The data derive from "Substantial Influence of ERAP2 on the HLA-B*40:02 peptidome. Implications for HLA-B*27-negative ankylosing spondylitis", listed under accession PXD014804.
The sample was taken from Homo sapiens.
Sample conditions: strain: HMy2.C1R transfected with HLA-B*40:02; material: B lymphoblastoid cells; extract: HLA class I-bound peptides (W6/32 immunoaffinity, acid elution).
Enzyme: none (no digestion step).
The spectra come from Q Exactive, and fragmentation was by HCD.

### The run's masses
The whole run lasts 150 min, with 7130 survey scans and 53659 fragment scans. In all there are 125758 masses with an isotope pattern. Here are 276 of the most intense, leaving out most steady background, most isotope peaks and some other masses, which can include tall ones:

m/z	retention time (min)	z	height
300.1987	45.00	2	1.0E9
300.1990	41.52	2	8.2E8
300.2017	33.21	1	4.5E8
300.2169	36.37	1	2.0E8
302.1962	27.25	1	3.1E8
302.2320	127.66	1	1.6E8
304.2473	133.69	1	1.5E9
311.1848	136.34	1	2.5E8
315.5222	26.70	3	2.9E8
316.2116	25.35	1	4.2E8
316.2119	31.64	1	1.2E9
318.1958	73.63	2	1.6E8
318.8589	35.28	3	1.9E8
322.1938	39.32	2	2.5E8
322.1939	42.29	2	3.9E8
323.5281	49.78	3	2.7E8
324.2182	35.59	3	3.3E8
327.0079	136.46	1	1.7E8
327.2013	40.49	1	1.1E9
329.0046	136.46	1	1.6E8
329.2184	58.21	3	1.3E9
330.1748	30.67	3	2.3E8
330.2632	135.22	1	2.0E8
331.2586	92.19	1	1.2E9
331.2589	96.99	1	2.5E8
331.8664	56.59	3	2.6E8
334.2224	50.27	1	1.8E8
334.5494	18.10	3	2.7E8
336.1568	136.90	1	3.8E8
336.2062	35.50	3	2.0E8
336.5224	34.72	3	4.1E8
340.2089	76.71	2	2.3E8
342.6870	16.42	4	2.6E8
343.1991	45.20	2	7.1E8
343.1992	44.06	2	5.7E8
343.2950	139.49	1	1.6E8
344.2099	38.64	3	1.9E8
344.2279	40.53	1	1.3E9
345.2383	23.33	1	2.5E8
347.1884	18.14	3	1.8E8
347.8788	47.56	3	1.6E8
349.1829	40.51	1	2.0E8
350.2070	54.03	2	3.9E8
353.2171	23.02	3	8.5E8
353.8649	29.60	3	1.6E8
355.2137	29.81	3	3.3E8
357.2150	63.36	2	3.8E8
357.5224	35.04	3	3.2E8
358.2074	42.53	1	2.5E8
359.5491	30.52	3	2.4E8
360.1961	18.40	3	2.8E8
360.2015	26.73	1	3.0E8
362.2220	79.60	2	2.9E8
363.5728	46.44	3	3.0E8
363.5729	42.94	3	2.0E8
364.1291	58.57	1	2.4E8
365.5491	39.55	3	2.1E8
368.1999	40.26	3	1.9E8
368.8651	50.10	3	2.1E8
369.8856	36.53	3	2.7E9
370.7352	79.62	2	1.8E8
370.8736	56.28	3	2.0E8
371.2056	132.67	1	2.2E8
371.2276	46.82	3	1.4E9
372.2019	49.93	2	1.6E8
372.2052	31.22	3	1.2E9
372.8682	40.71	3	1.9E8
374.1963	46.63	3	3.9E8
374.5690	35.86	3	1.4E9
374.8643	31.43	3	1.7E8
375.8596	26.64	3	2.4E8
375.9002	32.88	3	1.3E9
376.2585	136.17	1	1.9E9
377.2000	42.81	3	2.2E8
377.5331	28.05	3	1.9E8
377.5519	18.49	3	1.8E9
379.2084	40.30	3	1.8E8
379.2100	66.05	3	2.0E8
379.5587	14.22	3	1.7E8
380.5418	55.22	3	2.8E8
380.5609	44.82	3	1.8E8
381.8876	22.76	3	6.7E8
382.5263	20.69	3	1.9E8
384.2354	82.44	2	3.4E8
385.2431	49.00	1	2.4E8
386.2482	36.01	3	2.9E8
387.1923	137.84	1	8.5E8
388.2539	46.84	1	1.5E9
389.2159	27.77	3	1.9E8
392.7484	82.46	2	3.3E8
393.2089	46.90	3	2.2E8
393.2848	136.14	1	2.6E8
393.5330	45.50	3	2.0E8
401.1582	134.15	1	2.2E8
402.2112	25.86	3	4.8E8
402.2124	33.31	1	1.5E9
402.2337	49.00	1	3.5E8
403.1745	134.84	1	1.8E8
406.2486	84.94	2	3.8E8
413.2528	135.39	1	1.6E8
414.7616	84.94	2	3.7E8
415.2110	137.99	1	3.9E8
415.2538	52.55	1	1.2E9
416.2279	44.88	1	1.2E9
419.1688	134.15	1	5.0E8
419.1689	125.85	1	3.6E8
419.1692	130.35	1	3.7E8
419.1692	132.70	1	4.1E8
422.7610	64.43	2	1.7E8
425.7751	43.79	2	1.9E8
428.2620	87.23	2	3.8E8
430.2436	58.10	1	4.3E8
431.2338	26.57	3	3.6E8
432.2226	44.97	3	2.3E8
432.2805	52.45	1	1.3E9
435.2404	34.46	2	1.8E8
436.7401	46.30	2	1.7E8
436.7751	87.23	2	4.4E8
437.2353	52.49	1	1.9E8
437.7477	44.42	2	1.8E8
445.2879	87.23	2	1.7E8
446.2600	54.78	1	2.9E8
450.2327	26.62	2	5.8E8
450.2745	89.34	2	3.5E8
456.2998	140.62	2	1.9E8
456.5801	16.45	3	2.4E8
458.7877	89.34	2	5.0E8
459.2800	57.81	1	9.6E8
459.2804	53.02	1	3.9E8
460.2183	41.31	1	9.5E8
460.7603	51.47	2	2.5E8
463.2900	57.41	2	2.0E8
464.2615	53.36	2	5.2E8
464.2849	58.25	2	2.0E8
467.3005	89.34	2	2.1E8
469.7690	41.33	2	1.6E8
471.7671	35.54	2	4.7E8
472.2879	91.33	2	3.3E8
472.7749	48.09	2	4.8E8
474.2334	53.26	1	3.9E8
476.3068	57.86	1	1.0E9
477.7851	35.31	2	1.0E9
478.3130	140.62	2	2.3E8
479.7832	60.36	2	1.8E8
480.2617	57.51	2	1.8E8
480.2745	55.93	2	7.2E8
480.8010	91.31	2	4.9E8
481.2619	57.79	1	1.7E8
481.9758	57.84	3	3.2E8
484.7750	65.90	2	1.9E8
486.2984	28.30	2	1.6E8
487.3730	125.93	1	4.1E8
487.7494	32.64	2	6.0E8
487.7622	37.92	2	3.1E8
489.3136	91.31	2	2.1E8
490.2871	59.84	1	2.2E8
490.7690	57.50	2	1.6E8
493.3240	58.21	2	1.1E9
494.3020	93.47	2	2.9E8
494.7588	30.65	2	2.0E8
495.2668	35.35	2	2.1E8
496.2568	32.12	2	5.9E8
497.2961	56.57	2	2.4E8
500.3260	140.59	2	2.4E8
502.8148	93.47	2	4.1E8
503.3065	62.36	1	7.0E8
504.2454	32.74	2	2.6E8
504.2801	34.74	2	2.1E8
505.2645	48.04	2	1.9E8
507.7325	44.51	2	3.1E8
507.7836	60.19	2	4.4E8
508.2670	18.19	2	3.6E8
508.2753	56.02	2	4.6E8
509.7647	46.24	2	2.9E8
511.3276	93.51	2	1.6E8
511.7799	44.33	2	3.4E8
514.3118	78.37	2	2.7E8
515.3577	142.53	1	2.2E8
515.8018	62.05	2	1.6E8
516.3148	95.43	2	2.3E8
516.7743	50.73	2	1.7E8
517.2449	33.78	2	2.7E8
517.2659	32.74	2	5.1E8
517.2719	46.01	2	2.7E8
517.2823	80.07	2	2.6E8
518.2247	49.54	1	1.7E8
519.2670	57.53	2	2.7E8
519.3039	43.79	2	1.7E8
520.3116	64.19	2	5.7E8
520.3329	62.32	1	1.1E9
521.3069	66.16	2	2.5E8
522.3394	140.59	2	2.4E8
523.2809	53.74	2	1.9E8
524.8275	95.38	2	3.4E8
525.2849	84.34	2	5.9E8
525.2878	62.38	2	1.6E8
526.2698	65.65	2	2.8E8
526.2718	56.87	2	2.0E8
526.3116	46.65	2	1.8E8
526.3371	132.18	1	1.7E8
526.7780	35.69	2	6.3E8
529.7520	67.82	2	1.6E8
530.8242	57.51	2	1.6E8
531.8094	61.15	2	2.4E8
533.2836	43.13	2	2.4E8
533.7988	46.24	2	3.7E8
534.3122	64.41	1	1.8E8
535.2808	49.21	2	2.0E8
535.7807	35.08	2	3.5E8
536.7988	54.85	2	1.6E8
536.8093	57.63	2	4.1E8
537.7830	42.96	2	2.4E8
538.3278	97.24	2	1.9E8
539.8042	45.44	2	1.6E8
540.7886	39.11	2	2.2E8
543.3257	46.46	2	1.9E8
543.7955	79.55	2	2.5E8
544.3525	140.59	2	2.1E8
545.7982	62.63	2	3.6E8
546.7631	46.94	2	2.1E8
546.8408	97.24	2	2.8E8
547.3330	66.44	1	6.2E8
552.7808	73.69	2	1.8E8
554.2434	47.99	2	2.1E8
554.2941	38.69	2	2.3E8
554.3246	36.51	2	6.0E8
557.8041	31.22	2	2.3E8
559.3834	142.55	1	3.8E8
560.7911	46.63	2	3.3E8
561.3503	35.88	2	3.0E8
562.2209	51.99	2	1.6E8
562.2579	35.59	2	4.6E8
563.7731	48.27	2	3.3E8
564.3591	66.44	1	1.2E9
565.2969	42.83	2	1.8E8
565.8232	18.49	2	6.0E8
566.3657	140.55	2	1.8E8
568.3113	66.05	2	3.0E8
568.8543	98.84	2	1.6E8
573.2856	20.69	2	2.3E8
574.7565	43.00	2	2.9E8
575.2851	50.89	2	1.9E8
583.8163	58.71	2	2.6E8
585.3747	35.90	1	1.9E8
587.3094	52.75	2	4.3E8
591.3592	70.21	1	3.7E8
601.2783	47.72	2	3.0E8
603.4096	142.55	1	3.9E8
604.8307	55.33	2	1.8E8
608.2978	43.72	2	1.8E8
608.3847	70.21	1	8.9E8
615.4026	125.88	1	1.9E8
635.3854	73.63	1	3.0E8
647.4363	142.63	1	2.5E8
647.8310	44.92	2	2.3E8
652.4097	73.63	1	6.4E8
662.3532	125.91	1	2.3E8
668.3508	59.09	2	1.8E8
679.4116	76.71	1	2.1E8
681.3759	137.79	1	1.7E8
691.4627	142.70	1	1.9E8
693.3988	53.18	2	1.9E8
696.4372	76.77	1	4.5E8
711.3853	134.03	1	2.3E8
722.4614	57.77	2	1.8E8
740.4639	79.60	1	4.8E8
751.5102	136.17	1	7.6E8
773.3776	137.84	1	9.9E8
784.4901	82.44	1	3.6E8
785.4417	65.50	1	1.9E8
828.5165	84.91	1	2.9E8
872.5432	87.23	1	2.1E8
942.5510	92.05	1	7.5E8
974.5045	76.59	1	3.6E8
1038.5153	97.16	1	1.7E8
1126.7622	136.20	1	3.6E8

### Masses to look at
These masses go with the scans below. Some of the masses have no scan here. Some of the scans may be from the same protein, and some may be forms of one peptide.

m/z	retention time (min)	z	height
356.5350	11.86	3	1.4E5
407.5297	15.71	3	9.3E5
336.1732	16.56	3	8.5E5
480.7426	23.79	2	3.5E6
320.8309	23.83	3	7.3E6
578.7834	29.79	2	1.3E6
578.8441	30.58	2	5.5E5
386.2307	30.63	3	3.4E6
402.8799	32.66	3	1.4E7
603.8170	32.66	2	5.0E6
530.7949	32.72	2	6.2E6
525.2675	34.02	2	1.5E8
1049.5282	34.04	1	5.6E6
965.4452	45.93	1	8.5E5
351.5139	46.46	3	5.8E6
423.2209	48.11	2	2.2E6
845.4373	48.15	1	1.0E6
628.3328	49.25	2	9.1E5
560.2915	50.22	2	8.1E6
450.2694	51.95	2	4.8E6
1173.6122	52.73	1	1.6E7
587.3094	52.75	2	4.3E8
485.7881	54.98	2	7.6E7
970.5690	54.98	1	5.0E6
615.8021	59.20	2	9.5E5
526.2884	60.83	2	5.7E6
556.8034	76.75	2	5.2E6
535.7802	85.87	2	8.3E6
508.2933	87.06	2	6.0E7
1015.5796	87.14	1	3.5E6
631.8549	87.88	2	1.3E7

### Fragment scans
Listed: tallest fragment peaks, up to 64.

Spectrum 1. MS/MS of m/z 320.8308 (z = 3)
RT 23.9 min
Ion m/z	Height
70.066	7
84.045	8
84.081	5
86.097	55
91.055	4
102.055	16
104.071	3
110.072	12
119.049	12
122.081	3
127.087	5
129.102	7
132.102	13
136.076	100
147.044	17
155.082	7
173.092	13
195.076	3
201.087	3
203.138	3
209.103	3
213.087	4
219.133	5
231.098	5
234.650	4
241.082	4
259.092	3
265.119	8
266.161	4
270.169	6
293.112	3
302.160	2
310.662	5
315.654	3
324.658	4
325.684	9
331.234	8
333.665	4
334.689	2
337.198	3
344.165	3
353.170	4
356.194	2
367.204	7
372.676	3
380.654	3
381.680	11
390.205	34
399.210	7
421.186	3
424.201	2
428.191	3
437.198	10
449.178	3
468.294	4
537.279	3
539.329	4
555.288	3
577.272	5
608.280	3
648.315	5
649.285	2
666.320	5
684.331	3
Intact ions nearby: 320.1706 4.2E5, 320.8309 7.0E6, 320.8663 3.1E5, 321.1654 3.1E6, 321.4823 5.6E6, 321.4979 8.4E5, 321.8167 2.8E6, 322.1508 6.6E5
Best candidate: YEEAHKAL, very strong, 99%
From: N-glycosylase/DNA lyase (OGG1, O15527)
Assignments: 84.045 -> imm E-H2O | 84.081 -> imm K-NH3 | 86.097 -> imm L/I | 102.055 -> imm E | 110.072 -> imm H | 132.102 -> y1 | 136.076 -> imm Y | 173.092 -> internal EA-CO | 201.087 -> internal EA | 203.138 -> y2 | 209.103 -> internal AH | 231.098 -> internal EE-CO | 234.650 -> y4(2+) | 241.082 -> internal EE-H2O | 259.092 -> internal EE | 265.119 -> a2 | 266.161 -> internal HK | 270.169 -> y5(2+) | 293.112 -> b2 | 325.684 -> y6-H2O(2+) | 331.234 -> y3 | 334.689 -> y6(2+) | 337.198 -> internal AHK | 390.205 -> y7-H2O(2+) | 399.210 -> y7(2+) | 468.294 -> y4 | 539.329 -> y5

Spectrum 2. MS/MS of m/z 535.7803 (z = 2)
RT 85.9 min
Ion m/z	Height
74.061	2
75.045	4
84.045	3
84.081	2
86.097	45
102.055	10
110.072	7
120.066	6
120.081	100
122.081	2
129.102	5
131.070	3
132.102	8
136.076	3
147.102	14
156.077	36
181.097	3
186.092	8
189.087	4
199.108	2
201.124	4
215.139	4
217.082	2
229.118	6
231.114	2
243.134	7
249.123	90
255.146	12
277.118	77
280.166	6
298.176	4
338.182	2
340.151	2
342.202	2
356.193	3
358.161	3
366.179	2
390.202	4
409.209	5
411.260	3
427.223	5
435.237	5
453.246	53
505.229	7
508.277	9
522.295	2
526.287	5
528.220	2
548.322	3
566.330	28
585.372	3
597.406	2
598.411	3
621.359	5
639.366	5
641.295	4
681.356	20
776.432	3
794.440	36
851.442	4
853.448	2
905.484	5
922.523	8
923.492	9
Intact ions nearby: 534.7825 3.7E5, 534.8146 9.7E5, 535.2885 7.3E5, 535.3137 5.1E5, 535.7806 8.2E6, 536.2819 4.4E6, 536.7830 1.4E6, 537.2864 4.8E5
Best candidate: FELDLPTVH, very strong, 99%
From: Eukaryotic translation initiation factor 3 subunit C-like protein (EIF3CL, B5ME19) (or a close relative)
Assignments: 74.061 -> imm T | 84.045 -> imm E-H2O | 86.097 -> imm L/I | 102.055 -> imm E | 110.072 -> imm H | 120.081 -> imm F | 156.077 -> y1 | 181.097 -> internal PT-H2O | 199.108 -> internal PT | 201.124 -> internal TV | 215.139 -> internal EL-CO | 229.118 -> internal LD | 243.134 -> internal EL | 249.123 -> a2 | 255.146 -> y2 | 277.118 -> b2 | 280.166 -> internal PTV-H2O | 298.176 -> internal PTV | 338.182 -> y3-H2O | 340.151 -> internal ELD-H2O | 342.202 -> internal LDL | 356.193 -> y3 | 358.161 -> internal ELD | 390.202 -> b3 | 411.260 -> internal LPTV | 435.237 -> y4-H2O | 453.246 -> y4 | 505.229 -> b4 | 548.322 -> y5-H2O | 566.330 -> y5 | 681.356 -> y6 | 776.432 -> y7-H2O | 794.440 -> y7 | 923.492 -> y8

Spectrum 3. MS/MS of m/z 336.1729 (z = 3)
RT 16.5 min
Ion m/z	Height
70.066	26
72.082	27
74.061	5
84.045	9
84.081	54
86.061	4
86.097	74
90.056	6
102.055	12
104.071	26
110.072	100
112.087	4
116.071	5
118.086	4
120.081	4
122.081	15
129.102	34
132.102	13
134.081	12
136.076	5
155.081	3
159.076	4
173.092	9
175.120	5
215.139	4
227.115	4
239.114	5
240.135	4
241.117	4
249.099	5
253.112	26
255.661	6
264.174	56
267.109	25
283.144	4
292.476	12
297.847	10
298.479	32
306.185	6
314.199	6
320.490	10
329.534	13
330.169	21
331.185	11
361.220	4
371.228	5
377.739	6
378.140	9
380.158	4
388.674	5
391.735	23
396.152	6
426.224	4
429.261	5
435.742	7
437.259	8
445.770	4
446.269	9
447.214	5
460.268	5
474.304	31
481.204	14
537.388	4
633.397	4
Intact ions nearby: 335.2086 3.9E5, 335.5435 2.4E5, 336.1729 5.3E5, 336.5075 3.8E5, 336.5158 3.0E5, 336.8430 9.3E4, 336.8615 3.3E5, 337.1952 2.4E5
Best candidate: HEEHSRVL, very strong, 99%
From: Dynamin-binding protein (DNMBP, Q6XZF7)
Assignments: 72.082 -> imm V | 84.045 -> imm E-H2O | 86.097 -> imm L/I | 102.055 -> imm E | 110.072 -> imm H | 112.087 -> imm R-NH3 | 132.102 -> y1 | 239.114 -> a2 | 249.099 -> b2-H2O | 267.109 -> b2 | 306.185 -> y5(2+) | 330.169 -> parent-H2O(3+) | 378.140 -> b3-H2O | 380.158 -> b6-NH3(2+) | 388.674 -> b6(2+) | 396.152 -> b3 | 426.224 -> y7-H2O(2+) | 474.304 -> y4

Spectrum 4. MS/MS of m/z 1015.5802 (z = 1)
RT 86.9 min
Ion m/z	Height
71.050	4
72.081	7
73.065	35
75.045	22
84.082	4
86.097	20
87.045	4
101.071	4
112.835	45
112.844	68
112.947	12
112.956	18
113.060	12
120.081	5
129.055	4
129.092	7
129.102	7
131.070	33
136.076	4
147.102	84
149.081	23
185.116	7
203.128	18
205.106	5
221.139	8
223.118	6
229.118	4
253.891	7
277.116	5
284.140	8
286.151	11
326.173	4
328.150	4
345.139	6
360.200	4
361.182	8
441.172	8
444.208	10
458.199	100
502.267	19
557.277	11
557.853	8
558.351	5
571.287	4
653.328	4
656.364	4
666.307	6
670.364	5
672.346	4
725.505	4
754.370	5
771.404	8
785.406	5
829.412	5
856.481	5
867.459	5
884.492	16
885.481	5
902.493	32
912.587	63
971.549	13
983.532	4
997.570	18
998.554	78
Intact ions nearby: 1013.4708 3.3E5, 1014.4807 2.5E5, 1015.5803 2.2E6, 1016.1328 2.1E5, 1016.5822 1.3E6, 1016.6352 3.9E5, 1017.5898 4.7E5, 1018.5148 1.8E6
Best candidate: REGDVITII, strong, 85%; or REGDVLTLL, very weak, 15%
From: Dynamin-binding protein (DNMBP, Q6XZF7) (or a close relative)
Assignments under the best match: 72.081 -> imm V | 86.097 -> imm L/I | 286.151 -> b2 | 441.172 -> b4-NH3 | 458.199 -> b4 | 557.277 -> b5 | 653.328 -> b6-NH3 | 670.364 -> b6 | 754.370 -> b7-NH3 | 771.404 -> b7 | 867.459 -> b8-NH3 | 884.492 -> b8 | 997.570 -> parent-H2O | 998.554 -> parent-NH3

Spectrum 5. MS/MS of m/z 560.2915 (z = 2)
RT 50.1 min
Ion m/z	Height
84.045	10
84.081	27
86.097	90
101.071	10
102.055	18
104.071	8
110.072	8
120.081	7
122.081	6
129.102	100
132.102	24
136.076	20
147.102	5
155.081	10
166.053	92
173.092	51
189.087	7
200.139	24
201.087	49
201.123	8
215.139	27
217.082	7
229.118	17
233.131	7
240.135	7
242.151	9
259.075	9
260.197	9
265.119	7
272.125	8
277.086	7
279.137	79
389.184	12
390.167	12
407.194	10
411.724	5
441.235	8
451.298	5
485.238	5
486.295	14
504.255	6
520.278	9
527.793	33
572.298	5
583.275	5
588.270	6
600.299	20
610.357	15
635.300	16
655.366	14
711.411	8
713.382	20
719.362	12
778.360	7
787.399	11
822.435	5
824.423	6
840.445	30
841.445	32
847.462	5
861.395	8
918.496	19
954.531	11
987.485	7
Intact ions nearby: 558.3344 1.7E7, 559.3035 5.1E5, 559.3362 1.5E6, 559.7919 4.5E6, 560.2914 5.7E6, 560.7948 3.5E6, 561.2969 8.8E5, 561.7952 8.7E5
Best candidate: KEDQVIQLM(ox), very strong, 99%
From: Dolichyl-diphosphooligosaccharide--protein glycosyltransferase subunit 2 (RPN2, P04844)
Assignments: 84.045 -> imm E-H2O | 84.081 -> imm K-NH3 | 86.097 -> imm L/I | 101.071 -> imm Q | 102.055 -> imm E | 166.053 -> y1 | 215.139 -> y2-CH4SO | 240.135 -> b2-H2O | 279.137 -> y2 | 389.184 -> y3-H2O | 390.167 -> y3-NH3 | 407.194 -> y3 | 520.278 -> y4 | 583.275 -> b5-NH3 | 600.299 -> b5 | 713.382 -> b6 | 824.423 -> b7-NH3 | 841.445 -> b7 | 954.531 -> b8

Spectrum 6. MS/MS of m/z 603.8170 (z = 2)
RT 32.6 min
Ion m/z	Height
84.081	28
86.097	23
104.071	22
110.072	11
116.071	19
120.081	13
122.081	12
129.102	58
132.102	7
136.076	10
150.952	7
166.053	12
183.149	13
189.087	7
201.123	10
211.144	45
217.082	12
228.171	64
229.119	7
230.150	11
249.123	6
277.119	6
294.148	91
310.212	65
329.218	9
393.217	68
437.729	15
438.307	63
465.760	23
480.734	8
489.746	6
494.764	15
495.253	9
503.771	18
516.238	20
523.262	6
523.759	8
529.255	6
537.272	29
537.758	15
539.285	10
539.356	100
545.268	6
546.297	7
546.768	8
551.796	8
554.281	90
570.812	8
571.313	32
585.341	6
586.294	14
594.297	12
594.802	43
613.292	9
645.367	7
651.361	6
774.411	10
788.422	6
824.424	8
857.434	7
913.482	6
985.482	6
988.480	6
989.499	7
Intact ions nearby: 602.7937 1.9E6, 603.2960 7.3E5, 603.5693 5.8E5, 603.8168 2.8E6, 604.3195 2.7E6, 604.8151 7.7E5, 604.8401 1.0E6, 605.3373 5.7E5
Best candidate: FEREVGRQSV, strong, 90%
From: Integrin beta-7 (ITGB7, P26010)
Assignments: 120.081 -> imm F | 249.123 -> a2 | 277.119 -> b2 | 437.729 -> b7(2+) | 465.760 -> y8(2+) | 545.268 -> b9(2+) | 546.297 -> y5 | 594.802 -> parent-H2O(2+) | 645.367 -> y6 | 774.411 -> y7 | 857.434 -> b7-NH3 | 913.482 -> y8-NH3 | 985.482 -> b8-NH3

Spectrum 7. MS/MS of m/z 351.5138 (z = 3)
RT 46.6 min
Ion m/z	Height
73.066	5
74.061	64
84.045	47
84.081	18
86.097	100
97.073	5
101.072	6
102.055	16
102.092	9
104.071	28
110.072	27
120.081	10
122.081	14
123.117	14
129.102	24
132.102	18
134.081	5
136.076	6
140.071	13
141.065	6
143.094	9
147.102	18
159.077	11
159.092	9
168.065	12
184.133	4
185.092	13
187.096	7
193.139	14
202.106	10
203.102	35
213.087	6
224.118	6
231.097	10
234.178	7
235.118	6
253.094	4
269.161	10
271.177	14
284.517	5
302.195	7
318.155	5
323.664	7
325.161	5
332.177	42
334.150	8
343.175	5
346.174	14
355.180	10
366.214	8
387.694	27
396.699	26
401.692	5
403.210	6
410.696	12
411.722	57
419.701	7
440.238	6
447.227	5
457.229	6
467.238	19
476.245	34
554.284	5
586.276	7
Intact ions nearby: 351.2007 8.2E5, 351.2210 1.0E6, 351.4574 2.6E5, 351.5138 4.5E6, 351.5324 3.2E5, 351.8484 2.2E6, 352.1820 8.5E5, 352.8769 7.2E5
Best candidate: TEWRNPHL, very strong, 99%
From: Integrin beta-7 (ITGB7, P26010)
Assignments: 74.061 -> a1 | 84.045 -> imm E-H2O | 86.097 -> imm L/I | 102.055 -> imm E | 110.072 -> imm H | 132.102 -> y1 | 159.092 -> imm W | 203.102 -> a2 | 213.087 -> b2-H2O | 231.097 -> b2 | 235.118 -> internal PH | 269.161 -> y2 | 366.214 -> y3 | 403.210 -> y6-NH3(2+) | 411.722 -> y6(2+) | 457.229 -> internal WRN | 467.238 -> y7-H2O(2+) | 476.245 -> y7(2+) | 554.284 -> internal WRNP | 586.276 -> internal EWRN

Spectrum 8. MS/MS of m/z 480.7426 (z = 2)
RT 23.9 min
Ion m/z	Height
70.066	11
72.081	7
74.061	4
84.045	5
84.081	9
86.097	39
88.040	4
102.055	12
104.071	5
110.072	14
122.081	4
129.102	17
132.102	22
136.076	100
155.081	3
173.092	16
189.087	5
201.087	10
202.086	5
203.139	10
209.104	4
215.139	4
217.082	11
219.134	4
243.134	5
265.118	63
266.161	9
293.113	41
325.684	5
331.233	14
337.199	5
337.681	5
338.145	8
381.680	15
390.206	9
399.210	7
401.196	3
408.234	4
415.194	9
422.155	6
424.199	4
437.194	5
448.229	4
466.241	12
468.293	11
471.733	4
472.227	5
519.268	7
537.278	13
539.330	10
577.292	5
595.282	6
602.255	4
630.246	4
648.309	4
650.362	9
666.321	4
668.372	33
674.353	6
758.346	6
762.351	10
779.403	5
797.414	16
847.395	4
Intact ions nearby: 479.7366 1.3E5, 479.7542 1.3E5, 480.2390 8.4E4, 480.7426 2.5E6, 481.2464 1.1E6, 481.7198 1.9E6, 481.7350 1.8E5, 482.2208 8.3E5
Same neutral mass as scan 1, at another charge and at about the same time. Shared peaks include that scan's b2, y1, y2, y3, y4, y5 and y7(2+).
Best candidate: YEEAHKAL, very strong, 99%
From: N-glycosylase/DNA lyase (OGG1, O15527)
Assignments: 84.045 -> imm E-H2O | 84.081 -> imm K-NH3 | 86.097 -> imm L/I | 102.055 -> imm E | 110.072 -> imm H | 132.102 -> y1 | 136.076 -> imm Y | 173.092 -> internal EA-CO | 201.087 -> internal EA | 203.139 -> y2 | 209.104 -> internal AH | 265.118 -> a2 | 266.161 -> internal HK | 293.113 -> b2 | 325.684 -> y6-H2O(2+) | 331.233 -> y3 | 337.199 -> internal AHK | 338.145 -> internal EAH | 390.206 -> y7-H2O(2+) | 399.210 -> y7(2+) | 408.234 -> internal AHKA | 415.194 -> b7(2+) | 422.155 -> b3 | 466.241 -> internal EAHK | 468.293 -> y4 | 471.733 -> parent-H2O(2+) | 472.227 -> parent-NH3(2+) | 539.330 -> y5 | 602.255 -> a5 | 630.246 -> b5 | 650.362 -> y6-H2O | 668.372 -> y6 | 758.346 -> b6 | 779.403 -> y7-H2O | 797.414 -> y7

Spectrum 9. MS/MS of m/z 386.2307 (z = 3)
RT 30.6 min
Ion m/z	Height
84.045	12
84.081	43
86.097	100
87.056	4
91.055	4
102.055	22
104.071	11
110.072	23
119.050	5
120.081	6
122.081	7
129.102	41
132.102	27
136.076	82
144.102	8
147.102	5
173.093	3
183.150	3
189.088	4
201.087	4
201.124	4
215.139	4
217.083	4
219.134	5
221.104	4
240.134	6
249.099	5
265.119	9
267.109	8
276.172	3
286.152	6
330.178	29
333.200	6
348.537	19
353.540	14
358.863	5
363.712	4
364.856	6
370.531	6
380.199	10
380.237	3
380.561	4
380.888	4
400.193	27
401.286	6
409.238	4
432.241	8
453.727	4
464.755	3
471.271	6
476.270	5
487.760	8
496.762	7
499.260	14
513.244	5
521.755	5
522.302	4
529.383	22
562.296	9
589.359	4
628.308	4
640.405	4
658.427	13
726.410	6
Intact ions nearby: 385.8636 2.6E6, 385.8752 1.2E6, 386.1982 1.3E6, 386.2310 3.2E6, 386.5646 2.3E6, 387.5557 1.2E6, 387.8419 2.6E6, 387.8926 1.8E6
Best candidate: RENVEKRIL, very strong, 99%
From: Transmembrane 9 superfamily member 1 (TM9SF1, O15321)
Assignments: 84.045 -> imm E-H2O | 84.081 -> imm K-NH3 | 86.097 -> imm L/I | 87.056 -> imm N | 102.055 -> imm E | 132.102 -> y1 | 286.152 -> b2 | 380.561 -> parent-NH3(3+) | 400.193 -> b3 | 401.286 -> y3 | 471.271 -> a4 | 499.260 -> b4 | 529.383 -> y4 | 628.308 -> b5 | 640.405 -> y5-H2O | 658.427 -> y5

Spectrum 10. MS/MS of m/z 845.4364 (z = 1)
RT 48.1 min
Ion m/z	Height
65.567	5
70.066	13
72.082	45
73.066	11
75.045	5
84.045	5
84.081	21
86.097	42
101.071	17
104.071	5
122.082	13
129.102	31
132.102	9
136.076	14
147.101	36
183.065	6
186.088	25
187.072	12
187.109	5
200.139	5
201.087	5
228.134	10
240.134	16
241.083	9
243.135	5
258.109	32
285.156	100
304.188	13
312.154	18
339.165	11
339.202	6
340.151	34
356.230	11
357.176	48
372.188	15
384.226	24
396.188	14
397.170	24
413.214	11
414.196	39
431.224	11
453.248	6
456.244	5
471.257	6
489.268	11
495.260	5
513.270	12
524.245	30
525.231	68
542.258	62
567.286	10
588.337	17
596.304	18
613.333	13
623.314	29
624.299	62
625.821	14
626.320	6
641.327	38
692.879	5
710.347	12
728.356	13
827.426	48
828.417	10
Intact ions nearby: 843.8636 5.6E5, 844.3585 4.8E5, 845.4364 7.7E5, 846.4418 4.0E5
Best candidate: QEVGQVSV, very strong, 99%
From: Integrin alpha-V (ITGAV, P06756)
Assignments: 72.082 -> imm V | 84.045 -> imm E-H2O | 101.071 -> a1 | 186.088 -> internal GQ | 187.109 -> y2-H2O | 200.139 -> internal QV-CO | 228.134 -> internal QV | 258.109 -> b2 | 285.156 -> internal VGQ | 304.188 -> y3 | 357.176 -> b3 | 372.188 -> internal GQVS | 384.226 -> internal VGQV | 396.188 -> b4-H2O | 397.170 -> b4-NH3 | 414.196 -> b4 | 471.257 -> y5-H2O | 489.268 -> y5 | 524.245 -> b5-H2O | 525.231 -> b5-NH3 | 542.258 -> b5 | 588.337 -> y6 | 613.333 -> a6 | 623.314 -> b6-H2O | 624.299 -> b6-NH3 | 641.327 -> b6 | 710.347 -> b7-H2O | 728.356 -> b7 | 827.426 -> parent-H2O | 828.417 -> parent-NH3

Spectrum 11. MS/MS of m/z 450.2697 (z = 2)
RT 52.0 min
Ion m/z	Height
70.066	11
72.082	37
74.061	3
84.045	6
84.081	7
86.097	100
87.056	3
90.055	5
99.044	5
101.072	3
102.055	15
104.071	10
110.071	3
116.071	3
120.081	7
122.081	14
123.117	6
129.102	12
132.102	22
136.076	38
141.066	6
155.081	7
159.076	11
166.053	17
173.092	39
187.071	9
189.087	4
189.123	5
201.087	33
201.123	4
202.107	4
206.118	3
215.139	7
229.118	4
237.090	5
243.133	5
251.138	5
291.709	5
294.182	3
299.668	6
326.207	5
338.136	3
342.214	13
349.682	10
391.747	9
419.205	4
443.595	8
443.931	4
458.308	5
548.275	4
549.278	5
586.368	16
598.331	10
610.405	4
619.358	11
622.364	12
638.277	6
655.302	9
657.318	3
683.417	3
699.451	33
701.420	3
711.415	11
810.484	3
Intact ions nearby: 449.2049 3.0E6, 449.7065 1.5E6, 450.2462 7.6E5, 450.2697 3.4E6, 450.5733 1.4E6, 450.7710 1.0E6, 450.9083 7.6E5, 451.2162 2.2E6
Best candidate: AELQRLVA, very strong, 99%
From: Mitochondrial import inner membrane translocase subunit Tim8 B (TIMM8B, Q9Y5J9)
Assignments: 72.082 -> imm V | 84.045 -> imm E-H2O | 86.097 -> imm L/I | 90.055 -> y1 | 101.072 -> imm Q | 102.055 -> imm E | 173.092 -> a2 | 189.123 -> y2 | 201.087 -> b2 | 215.139 -> internal EL-CO | 243.133 -> internal EL | 299.668 -> b5(2+) | 458.308 -> y4 | 586.368 -> y5 | 598.331 -> b5 | 683.417 -> a6 | 699.451 -> y6 | 711.415 -> b6 | 810.484 -> b7

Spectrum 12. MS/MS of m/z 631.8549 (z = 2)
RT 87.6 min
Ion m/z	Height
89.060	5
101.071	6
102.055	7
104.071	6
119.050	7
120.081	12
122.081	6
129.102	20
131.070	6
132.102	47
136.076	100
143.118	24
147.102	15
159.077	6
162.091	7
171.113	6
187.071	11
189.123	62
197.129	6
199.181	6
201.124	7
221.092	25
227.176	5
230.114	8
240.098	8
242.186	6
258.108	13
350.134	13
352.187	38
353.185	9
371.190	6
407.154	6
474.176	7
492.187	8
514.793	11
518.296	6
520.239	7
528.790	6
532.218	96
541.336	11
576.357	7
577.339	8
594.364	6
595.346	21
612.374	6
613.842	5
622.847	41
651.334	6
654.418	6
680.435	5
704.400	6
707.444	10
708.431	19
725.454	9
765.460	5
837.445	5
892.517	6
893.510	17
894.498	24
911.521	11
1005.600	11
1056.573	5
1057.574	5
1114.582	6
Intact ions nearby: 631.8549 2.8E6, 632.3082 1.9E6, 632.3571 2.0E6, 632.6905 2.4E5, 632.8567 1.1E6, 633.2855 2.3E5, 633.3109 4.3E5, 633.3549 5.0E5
Best candidate: QELKLIGEYGL, very strong, 99%
From: Small ribosomal subunit protein uS4 (RPS9, P46781)
Assignments: 101.071 -> a1 | 102.055 -> imm E | 132.102 -> y1 | 136.076 -> imm Y | 159.077 -> internal GE-CO | 171.113 -> y2-H2O | 187.071 -> internal GE | 189.123 -> y2 | 199.181 -> internal LI-CO | 221.092 -> internal YG | 227.176 -> internal LI | 230.114 -> a2 | 240.098 -> b2-H2O | 242.186 -> internal LK | 258.108 -> b2 | 350.134 -> internal GEY | 352.187 -> y3 | 353.185 -> b3-H2O | 371.190 -> b3 | 407.154 -> internal GEYG | 520.239 -> y5-H2O | 528.790 -> b9-H2O(2+) | 594.364 -> b5-H2O | 595.346 -> b5-NH3 | 612.374 -> b5 | 622.847 -> parent-H2O(2+) | 651.334 -> y6 | 707.444 -> b6-H2O | 708.431 -> b6-NH3 | 725.454 -> b6 | 765.460 -> b7-NH3 | 892.517 -> y8 | 893.510 -> b8-H2O | 894.498 -> b8-NH3 | 911.521 -> b8 | 1005.600 -> y9 | 1056.573 -> b9-H2O | 1057.574 -> b9-H2O+i | 1114.582 -> b10-NH3

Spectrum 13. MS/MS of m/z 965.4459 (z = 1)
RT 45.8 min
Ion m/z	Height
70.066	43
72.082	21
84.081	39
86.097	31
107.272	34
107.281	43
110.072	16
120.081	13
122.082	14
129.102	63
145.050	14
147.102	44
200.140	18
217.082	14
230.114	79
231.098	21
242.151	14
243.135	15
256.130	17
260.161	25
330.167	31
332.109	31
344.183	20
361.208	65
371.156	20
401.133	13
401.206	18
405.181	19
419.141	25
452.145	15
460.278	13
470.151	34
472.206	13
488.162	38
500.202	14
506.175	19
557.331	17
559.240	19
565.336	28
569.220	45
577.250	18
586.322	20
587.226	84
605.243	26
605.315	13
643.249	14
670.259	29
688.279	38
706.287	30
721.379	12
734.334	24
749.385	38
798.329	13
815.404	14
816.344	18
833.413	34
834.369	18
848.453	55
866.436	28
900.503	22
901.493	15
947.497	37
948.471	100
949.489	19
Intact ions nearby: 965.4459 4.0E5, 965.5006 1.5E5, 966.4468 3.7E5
Best candidate: SEDSSVTQI, very strong, 99%
From: Dolichyl-diphosphooligosaccharide--protein glycosyltransferase subunit 2 (RPN2, P04844)
Assignments: 72.082 -> imm V | 86.097 -> imm L/I | 217.082 -> b2 | 242.151 -> y2-H2O | 260.161 -> y2 | 332.109 -> b3 | 361.208 -> y3 | 401.133 -> b4-H2O | 419.141 -> b4 | 460.278 -> y4 | 488.162 -> b5-H2O | 506.175 -> b5 | 577.250 -> a6 | 587.226 -> b6-H2O | 605.243 -> b6 | 688.279 -> b7-H2O | 706.287 -> b7 | 816.344 -> b8-H2O

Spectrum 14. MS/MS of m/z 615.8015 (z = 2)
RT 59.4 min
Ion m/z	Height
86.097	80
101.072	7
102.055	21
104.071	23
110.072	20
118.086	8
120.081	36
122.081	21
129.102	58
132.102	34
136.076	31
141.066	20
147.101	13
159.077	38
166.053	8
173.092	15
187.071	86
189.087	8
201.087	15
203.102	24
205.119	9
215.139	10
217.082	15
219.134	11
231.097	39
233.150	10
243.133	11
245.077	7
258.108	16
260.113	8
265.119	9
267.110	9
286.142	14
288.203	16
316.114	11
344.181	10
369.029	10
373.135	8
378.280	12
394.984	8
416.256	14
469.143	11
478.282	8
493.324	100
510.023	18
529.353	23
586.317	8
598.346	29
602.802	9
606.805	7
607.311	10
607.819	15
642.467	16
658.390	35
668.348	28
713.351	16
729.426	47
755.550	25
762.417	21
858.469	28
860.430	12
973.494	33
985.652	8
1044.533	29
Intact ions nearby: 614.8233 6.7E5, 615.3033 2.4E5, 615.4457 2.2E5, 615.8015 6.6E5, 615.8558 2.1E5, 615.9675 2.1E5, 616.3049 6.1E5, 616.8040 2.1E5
Best candidate: GEADEAELQRL, very strong, 99%
From: Mitochondrial import inner membrane translocase subunit Tim8 B (TIMM8B, Q9Y5J9)
Assignments: 86.097 -> imm L/I | 101.072 -> imm Q | 102.055 -> imm E | 132.102 -> y1 | 159.077 -> a2 | 187.071 -> b2 | 258.108 -> b3 | 288.203 -> y2 | 316.114 -> internal EAD | 373.135 -> b4 | 658.390 -> y5 | 729.426 -> y6 | 858.469 -> y7 | 973.494 -> y8 | 1044.533 -> y9

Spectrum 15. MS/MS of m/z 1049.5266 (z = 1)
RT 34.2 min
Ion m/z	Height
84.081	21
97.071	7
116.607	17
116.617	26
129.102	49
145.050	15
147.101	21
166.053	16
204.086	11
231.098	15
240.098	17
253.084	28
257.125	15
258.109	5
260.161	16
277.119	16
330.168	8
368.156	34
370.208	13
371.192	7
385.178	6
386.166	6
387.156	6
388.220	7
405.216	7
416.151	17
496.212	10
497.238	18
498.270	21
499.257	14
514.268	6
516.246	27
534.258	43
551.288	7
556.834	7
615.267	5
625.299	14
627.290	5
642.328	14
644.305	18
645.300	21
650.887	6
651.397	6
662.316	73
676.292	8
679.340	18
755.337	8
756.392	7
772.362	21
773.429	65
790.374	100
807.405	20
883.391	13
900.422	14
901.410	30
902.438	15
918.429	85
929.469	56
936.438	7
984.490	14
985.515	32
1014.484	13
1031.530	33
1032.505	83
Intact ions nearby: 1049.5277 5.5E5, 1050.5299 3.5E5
Best candidate: FEKEQQQL, very strong, 99%
From: Integrin beta-7 (ITGB7, P26010)
Assignments: 84.081 -> imm K-NH3 | 240.098 -> internal EQ-H2O | 257.125 -> internal QQ | 258.109 -> internal EQ | 260.161 -> y2 | 277.119 -> b2 | 368.156 -> internal EQQ-H2O | 370.208 -> y3-H2O | 386.166 -> internal EQQ | 388.220 -> y3 | 405.216 -> b3 | 498.270 -> y4-H2O | 499.257 -> y4-NH3 | 514.268 -> internal KEQQ | 516.246 -> b4-H2O | 534.258 -> b4 | 644.305 -> b5-H2O | 662.316 -> b5 | 756.392 -> y6-NH3 | 772.362 -> b6-H2O | 790.374 -> b6 | 900.422 -> b7-H2O | 901.410 -> b7-NH3 | 918.429 -> b7 | 1031.530 -> parent-H2O | 1032.505 -> parent-NH3

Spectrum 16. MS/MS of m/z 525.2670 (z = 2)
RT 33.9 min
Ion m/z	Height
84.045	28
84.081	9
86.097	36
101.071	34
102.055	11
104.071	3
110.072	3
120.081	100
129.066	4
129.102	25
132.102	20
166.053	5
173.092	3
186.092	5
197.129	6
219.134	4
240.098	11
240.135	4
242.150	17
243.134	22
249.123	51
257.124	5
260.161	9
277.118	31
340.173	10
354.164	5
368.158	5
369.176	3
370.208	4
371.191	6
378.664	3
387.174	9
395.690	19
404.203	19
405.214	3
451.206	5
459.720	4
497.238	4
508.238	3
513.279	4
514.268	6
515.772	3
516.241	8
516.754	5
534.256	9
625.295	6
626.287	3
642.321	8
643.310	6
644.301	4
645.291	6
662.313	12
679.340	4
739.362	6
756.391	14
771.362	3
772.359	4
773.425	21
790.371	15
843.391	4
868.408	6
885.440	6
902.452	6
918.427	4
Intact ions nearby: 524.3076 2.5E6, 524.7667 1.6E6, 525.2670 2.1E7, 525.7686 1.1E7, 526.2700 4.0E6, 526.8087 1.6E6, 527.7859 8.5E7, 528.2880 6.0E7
Same neutral mass as scan 15, in a different charge state and at about the same time. Recurring here: that scan's b2, b3, b4, b5, b6, b7 and y2.
Best candidate: FEKEQQQL, very strong, 99%
From: Integrin beta-7 (ITGB7, P26010)
Assignments: 84.045 -> imm E-H2O | 84.081 -> imm K-NH3 | 86.097 -> imm L/I | 101.071 -> imm Q | 102.055 -> imm E | 120.081 -> imm F | 132.102 -> y1 | 242.150 -> y2-H2O | 243.134 -> y2-NH3 | 249.123 -> a2 | 257.124 -> internal QQ | 260.161 -> y2 | 277.118 -> b2 | 370.208 -> y3-H2O | 371.191 -> y3-NH3 | 387.174 -> b6-NH3(2+) | 395.690 -> b6(2+) | 405.214 -> b3 | 451.206 -> b7-NH3(2+) | 459.720 -> b7(2+) | 516.241 -> b4-H2O | 516.754 -> parent-NH3(2+) | 534.256 -> b4 | 644.301 -> b5-H2O | 645.291 -> b5-NH3 | 662.313 -> b5 | 756.391 -> y6-NH3 | 772.359 -> b6-H2O | 790.371 -> b6 | 885.440 -> y7-NH3 | 902.452 -> y7 | 918.427 -> b7

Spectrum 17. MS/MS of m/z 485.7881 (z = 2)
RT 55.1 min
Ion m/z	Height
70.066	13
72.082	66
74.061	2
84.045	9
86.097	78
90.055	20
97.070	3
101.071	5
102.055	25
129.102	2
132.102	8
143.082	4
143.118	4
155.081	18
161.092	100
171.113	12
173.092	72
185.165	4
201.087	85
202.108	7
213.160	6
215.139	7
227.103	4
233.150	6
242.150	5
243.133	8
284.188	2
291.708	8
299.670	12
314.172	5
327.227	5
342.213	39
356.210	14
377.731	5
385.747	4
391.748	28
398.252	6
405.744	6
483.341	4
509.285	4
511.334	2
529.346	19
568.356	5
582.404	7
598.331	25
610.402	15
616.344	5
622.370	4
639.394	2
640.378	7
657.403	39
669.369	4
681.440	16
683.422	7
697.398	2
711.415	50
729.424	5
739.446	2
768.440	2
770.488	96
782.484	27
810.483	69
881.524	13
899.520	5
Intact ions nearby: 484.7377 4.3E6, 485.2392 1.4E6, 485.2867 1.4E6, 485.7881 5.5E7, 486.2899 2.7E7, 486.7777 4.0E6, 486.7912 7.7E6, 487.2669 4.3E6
Compared with scan 11, this peptide measures about 71.04 Da heavier. The peaks in common include scan 11's b2, b5, b5(2+), b6, b7 and y1. Shifted by that mass: that scan's y4 to 529.346 (y5 here), y5 to 657.403 (y6 here), y6 to 770.488 (y7 here).
Best candidate: AELQRLVAA, very strong, 99%
From: Mitochondrial import inner membrane translocase subunit Tim8 B (TIMM8B, Q9Y5J9)
Assignments: 72.082 -> imm V | 84.045 -> imm E-H2O | 86.097 -> imm L/I | 90.055 -> y1 | 101.071 -> imm Q | 102.055 -> imm E | 143.082 -> y2-H2O | 143.118 -> internal VA-CO | 161.092 -> y2 | 171.113 -> internal VA | 173.092 -> a2 | 185.165 -> internal LV-CO | 201.087 -> b2 | 213.160 -> internal LV | 215.139 -> internal EL-CO | 242.150 -> y3-H2O | 243.133 -> internal EL | 299.670 -> b5(2+) | 314.172 -> b3 | 356.210 -> b6(2+) | 385.747 -> y7(2+) | 398.252 -> internal LQR | 405.744 -> b7(2+) | 511.334 -> internal LQRL | 529.346 -> y5 | 598.331 -> b5 | 640.378 -> y6-NH3 | 657.403 -> y6 | 683.422 -> a6 | 711.415 -> b6 | 770.488 -> y7 | 782.484 -> a7 | 810.483 -> b7 | 881.524 -> b8

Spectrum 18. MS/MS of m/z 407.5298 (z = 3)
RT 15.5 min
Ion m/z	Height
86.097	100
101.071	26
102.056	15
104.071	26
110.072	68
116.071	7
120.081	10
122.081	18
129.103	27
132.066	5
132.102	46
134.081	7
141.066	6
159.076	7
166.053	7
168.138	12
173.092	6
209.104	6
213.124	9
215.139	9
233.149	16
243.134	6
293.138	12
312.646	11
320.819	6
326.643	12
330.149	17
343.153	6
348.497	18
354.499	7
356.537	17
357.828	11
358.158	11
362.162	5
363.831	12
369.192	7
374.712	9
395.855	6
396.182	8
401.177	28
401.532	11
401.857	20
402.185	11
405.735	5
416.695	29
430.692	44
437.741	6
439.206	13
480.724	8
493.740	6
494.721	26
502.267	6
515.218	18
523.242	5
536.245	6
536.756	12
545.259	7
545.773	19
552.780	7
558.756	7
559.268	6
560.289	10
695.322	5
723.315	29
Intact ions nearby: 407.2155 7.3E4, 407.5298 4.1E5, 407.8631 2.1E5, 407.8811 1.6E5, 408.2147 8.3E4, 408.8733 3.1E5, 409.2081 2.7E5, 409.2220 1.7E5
Best candidate: REDNHAHQTL, very strong, 99%
From: Small conductance calcium-activated potassium channel protein 3 (KCNN3, Q9UGI6)
Assignments: 86.097 -> imm L/I | 101.071 -> imm Q | 102.056 -> imm E | 110.072 -> imm H | 132.102 -> y1 | 209.104 -> internal HA | 215.139 -> y2-H2O | 233.149 -> y2 | 326.643 -> b5(2+) | 362.162 -> b6(2+) | 401.177 -> b3 | 401.857 -> parent-NH3(3+) | 430.692 -> b7(2+) | 494.721 -> b8(2+) | 515.218 -> b4 | 536.245 -> b9-H2O(2+) | 695.322 -> a6 | 723.315 -> b6

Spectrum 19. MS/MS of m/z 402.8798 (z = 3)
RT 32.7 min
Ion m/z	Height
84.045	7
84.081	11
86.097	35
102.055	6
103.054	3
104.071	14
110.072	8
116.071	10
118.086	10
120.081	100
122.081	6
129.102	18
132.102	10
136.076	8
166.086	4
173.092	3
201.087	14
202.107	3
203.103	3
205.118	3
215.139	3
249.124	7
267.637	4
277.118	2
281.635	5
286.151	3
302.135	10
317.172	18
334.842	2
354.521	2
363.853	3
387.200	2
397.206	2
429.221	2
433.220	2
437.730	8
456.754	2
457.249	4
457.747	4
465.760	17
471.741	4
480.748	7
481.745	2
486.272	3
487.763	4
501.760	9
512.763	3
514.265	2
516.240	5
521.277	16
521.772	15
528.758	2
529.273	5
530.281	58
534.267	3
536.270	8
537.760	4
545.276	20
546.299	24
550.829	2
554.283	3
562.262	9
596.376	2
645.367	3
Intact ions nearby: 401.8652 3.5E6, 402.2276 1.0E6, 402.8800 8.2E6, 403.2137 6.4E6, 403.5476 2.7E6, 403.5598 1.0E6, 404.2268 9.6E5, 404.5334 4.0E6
Same neutral mass as scan 6, in a different charge state and at about the same time. The peaks in common include that scan's b2, b7(2+), b9(2+), y5, y6 and y8(2+).
Best candidate: FEREVGRQSV, very strong, 99%
From: Integrin beta-7 (ITGB7, P26010)
Assignments: 84.045 -> imm E-H2O | 102.055 -> imm E | 118.086 -> y1 | 120.081 -> imm F | 205.118 -> y2 | 249.124 -> a2 | 277.118 -> b2 | 281.635 -> b4(2+) | 286.151 -> internal ER | 397.206 -> parent-NH3(3+) | 429.221 -> b7-NH3(2+) | 433.220 -> b3 | 437.730 -> b7(2+) | 456.754 -> y8-H2O(2+) | 457.249 -> y8-NH3(2+) | 457.747 -> y8-NH3(2+)+i | 465.760 -> y8(2+) | 501.760 -> b8(2+) | 514.265 -> internal EREV | 521.277 -> y9-H2O(2+) | 521.772 -> y9-NH3(2+) | 529.273 -> y5-NH3 | 530.281 -> y9(2+) | 534.267 -> a4 | 536.270 -> b9-H2O(2+) | 545.276 -> b9(2+) | 546.299 -> y5 | 562.262 -> b4 | 645.367 -> y6

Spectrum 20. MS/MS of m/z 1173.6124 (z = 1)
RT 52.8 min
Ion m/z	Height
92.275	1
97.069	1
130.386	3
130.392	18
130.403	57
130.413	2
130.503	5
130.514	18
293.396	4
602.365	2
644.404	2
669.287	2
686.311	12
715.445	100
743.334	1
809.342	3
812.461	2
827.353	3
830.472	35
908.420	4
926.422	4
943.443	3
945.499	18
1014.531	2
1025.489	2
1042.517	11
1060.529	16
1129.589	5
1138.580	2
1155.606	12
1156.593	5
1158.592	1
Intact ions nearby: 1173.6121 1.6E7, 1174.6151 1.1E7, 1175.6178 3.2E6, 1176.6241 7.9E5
Best candidate: VEDDARGTVVL, very strong, 99%
From: Integrin beta-7 (ITGB7, P26010)
Assignments: 644.404 -> y6 | 669.287 -> b6-NH3 | 686.311 -> b6 | 715.445 -> y7 | 743.334 -> b7 | 812.461 -> y8-H2O | 827.353 -> b8-NH3 | 830.472 -> y8 | 926.422 -> b9-NH3 | 943.443 -> b9 | 945.499 -> y9 | 1025.489 -> b10-NH3 | 1042.517 -> b10 | 1155.606 -> parent-H2O | 1156.593 -> parent-NH3

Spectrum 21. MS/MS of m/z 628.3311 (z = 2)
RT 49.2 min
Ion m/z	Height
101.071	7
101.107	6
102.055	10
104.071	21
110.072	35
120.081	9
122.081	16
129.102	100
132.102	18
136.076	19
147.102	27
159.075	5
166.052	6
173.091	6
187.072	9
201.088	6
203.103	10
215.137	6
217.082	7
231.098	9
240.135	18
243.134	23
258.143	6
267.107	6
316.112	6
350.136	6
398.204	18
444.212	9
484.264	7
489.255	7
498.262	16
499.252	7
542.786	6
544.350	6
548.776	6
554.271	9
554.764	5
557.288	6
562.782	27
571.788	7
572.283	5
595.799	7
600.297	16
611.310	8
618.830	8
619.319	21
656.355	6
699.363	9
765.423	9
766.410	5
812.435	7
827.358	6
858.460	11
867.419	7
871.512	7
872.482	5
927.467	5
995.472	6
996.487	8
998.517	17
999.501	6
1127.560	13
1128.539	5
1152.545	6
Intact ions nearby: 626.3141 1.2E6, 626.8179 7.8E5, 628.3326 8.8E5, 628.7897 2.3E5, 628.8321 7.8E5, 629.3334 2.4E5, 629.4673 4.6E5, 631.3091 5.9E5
Best candidate: KEADLVTTHEL, very strong, 99%
From: Disintegrin and metalloproteinase domain-containing protein 17 (ADAM17, P78536)
Assignments: 101.107 -> a1 | 102.055 -> imm E | 110.072 -> imm H | 132.102 -> y1 | 159.075 -> internal AD-CO | 173.091 -> internal EA-CO | 187.072 -> internal AD | 201.088 -> internal EA | 203.103 -> internal TT | 240.135 -> b2-H2O | 243.134 -> y2-H2O | 258.143 -> b2 | 267.107 -> internal HE | 316.112 -> internal EAD | 398.204 -> y3 | 444.212 -> b4 | 489.255 -> b9-H2O(2+) | 498.262 -> b9(2+) | 499.252 -> y4 | 554.271 -> b10-NH3(2+) | 557.288 -> b5 | 562.782 -> b10(2+) | 600.297 -> y5 | 619.319 -> parent-H2O(2+) | 656.355 -> b6 | 699.363 -> y6 | 858.460 -> b8 | 927.467 -> y8 | 998.517 -> y9 | 1127.560 -> y10

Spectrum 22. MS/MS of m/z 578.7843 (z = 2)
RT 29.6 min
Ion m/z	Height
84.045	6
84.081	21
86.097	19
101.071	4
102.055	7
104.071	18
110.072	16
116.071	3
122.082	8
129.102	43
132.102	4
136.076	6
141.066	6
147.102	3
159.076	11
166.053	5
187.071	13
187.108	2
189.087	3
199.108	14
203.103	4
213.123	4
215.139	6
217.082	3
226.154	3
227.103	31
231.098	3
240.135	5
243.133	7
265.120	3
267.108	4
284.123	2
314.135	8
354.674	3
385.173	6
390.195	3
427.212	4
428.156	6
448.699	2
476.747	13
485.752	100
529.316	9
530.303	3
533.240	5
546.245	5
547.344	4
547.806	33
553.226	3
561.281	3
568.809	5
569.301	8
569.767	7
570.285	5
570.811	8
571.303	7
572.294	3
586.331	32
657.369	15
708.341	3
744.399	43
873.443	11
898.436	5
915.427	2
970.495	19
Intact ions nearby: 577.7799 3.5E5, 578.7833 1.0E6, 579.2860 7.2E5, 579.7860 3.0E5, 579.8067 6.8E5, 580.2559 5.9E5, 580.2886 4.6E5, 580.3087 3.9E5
Best candidate: GEPESAGPSRAV, very strong, 99%
From: Emerin (EMD, P50402)
Assignments: 84.045 -> imm E-H2O | 102.055 -> imm E | 159.076 -> a2 | 187.071 -> b2 | 189.087 -> internal ES-CO | 199.108 -> internal EP-CO | 217.082 -> internal ES | 227.103 -> internal EP | 284.123 -> b3 | 314.135 -> internal PES | 385.173 -> internal PESA | 476.747 -> y10-H2O(2+) | 485.752 -> y10(2+) | 553.226 -> b6-H2O | 569.301 -> y6-NH3 | 586.331 -> y6 | 657.369 -> y7 | 744.399 -> y8 | 873.443 -> y9 | 970.495 -> y10

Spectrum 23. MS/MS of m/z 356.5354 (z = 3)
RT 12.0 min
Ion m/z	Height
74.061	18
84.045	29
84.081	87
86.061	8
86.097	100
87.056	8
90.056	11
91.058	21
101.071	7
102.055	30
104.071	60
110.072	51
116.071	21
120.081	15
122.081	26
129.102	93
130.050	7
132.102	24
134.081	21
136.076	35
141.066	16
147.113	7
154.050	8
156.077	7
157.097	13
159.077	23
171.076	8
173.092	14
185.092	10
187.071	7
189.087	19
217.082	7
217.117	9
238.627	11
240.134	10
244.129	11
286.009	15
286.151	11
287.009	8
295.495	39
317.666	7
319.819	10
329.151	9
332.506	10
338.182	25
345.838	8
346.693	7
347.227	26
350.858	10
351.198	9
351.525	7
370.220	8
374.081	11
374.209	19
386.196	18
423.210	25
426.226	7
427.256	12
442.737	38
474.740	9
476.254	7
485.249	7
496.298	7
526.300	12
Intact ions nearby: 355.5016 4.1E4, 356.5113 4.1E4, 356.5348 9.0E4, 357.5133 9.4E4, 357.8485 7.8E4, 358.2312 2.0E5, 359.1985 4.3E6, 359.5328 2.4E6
Best candidate: REHVVAASKA, weak, 45%
From: Eukaryotic translation initiation factor 3 subunit C-like protein (EIF3CL, B5ME19) (or a close relative), if the peptide is right
Assignments: 84.045 -> imm E-H2O | 84.081 -> imm K-NH3 | 90.056 -> y1 | 102.055 -> imm E | 110.072 -> imm H | 286.151 -> b2 | 338.182 -> b6-NH3(2+) | 346.693 -> b6(2+) | 350.858 -> parent-NH3(3+) | 423.210 -> b3

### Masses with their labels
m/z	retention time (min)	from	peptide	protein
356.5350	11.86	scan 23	REHVVAASKA (only a guess)	EIF3CL (or a close relative), if the peptide is right
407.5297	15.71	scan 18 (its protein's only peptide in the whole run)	REDNHAHQTL	KCNN3 (rests on one peptide)
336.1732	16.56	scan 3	HEEHSRVL	DNMBP
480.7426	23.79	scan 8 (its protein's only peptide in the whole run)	YEEAHKAL	OGG1 (rests on one peptide)
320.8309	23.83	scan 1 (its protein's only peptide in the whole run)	YEEAHKAL	OGG1 (rests on one peptide)
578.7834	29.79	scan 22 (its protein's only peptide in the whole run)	GEPESAGPSRAV	EMD (rests on one peptide)
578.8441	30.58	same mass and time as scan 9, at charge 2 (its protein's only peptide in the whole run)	RENVEKRIL	TM9SF1 (rests on one peptide)
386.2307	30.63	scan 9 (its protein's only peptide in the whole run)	RENVEKRIL	TM9SF1 (rests on one peptide)
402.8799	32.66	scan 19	FEREVGRQSV	ITGB7
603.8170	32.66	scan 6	FEREVGRQSV	ITGB7
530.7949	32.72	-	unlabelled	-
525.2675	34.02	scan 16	FEKEQQQL	ITGB7
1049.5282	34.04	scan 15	FEKEQQQL	ITGB7
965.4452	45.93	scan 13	SEDSSVTQI	RPN2
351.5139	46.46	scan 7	TEWRNPHL	ITGB7
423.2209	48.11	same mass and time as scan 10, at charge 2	QEVGQVSV	ITGAV
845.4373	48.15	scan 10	QEVGQVSV	ITGAV
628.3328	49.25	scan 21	KEADLVTTHEL	ADAM17
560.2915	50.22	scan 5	KEDQVIQLM(ox)	RPN2
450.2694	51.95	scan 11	AELQRLVA	TIMM8B
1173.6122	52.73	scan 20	VEDDARGTVVL	ITGB7
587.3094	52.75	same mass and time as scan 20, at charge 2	VEDDARGTVVL	ITGB7
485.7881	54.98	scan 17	AELQRLVAA	TIMM8B
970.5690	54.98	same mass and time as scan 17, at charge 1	AELQRLVAA	TIMM8B
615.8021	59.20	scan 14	GEADEAELQRL	TIMM8B
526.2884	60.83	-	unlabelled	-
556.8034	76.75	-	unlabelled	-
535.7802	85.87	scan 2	FELDLPTVH	EIF3CL (or a close relative)
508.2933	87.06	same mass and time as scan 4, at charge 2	REGDVITII	DNMBP (or a close relative)
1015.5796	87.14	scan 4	REGDVITII	DNMBP (or a close relative)
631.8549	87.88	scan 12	QELKLIGEYGL	RPS9

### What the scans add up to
- Scans 3 and 4: 2 peptides of Dynamin-binding protein (DNMBP, Q6XZF7). These scans cover residues 167-175 and 1222-1229 of its 1577 residues. 1 of the peptides could also come from a close relative.
- Scans 5 and 13: 2 peptides of Dolichyl-diphosphooligosaccharide--protein glycosyltransferase subunit 2 (RPN2, P04844). These scans cover residues 117-125 and 229-237 of its 631 residues.
- Scans 6, 7, 15, 16, 19 and 20: 4 peptides of Integrin beta-7 (ITGB7, P26010). These scans cover residues 32-39, 242-251, 702-712 and 761-768 of its 798 residues.
- Scans 11, 14 and 17: 3 peptides of Mitochondrial import inner membrane translocase subunit Tim8 B (TIMM8B, Q9Y5J9). These scans cover residues 5-18 of its 83 residues.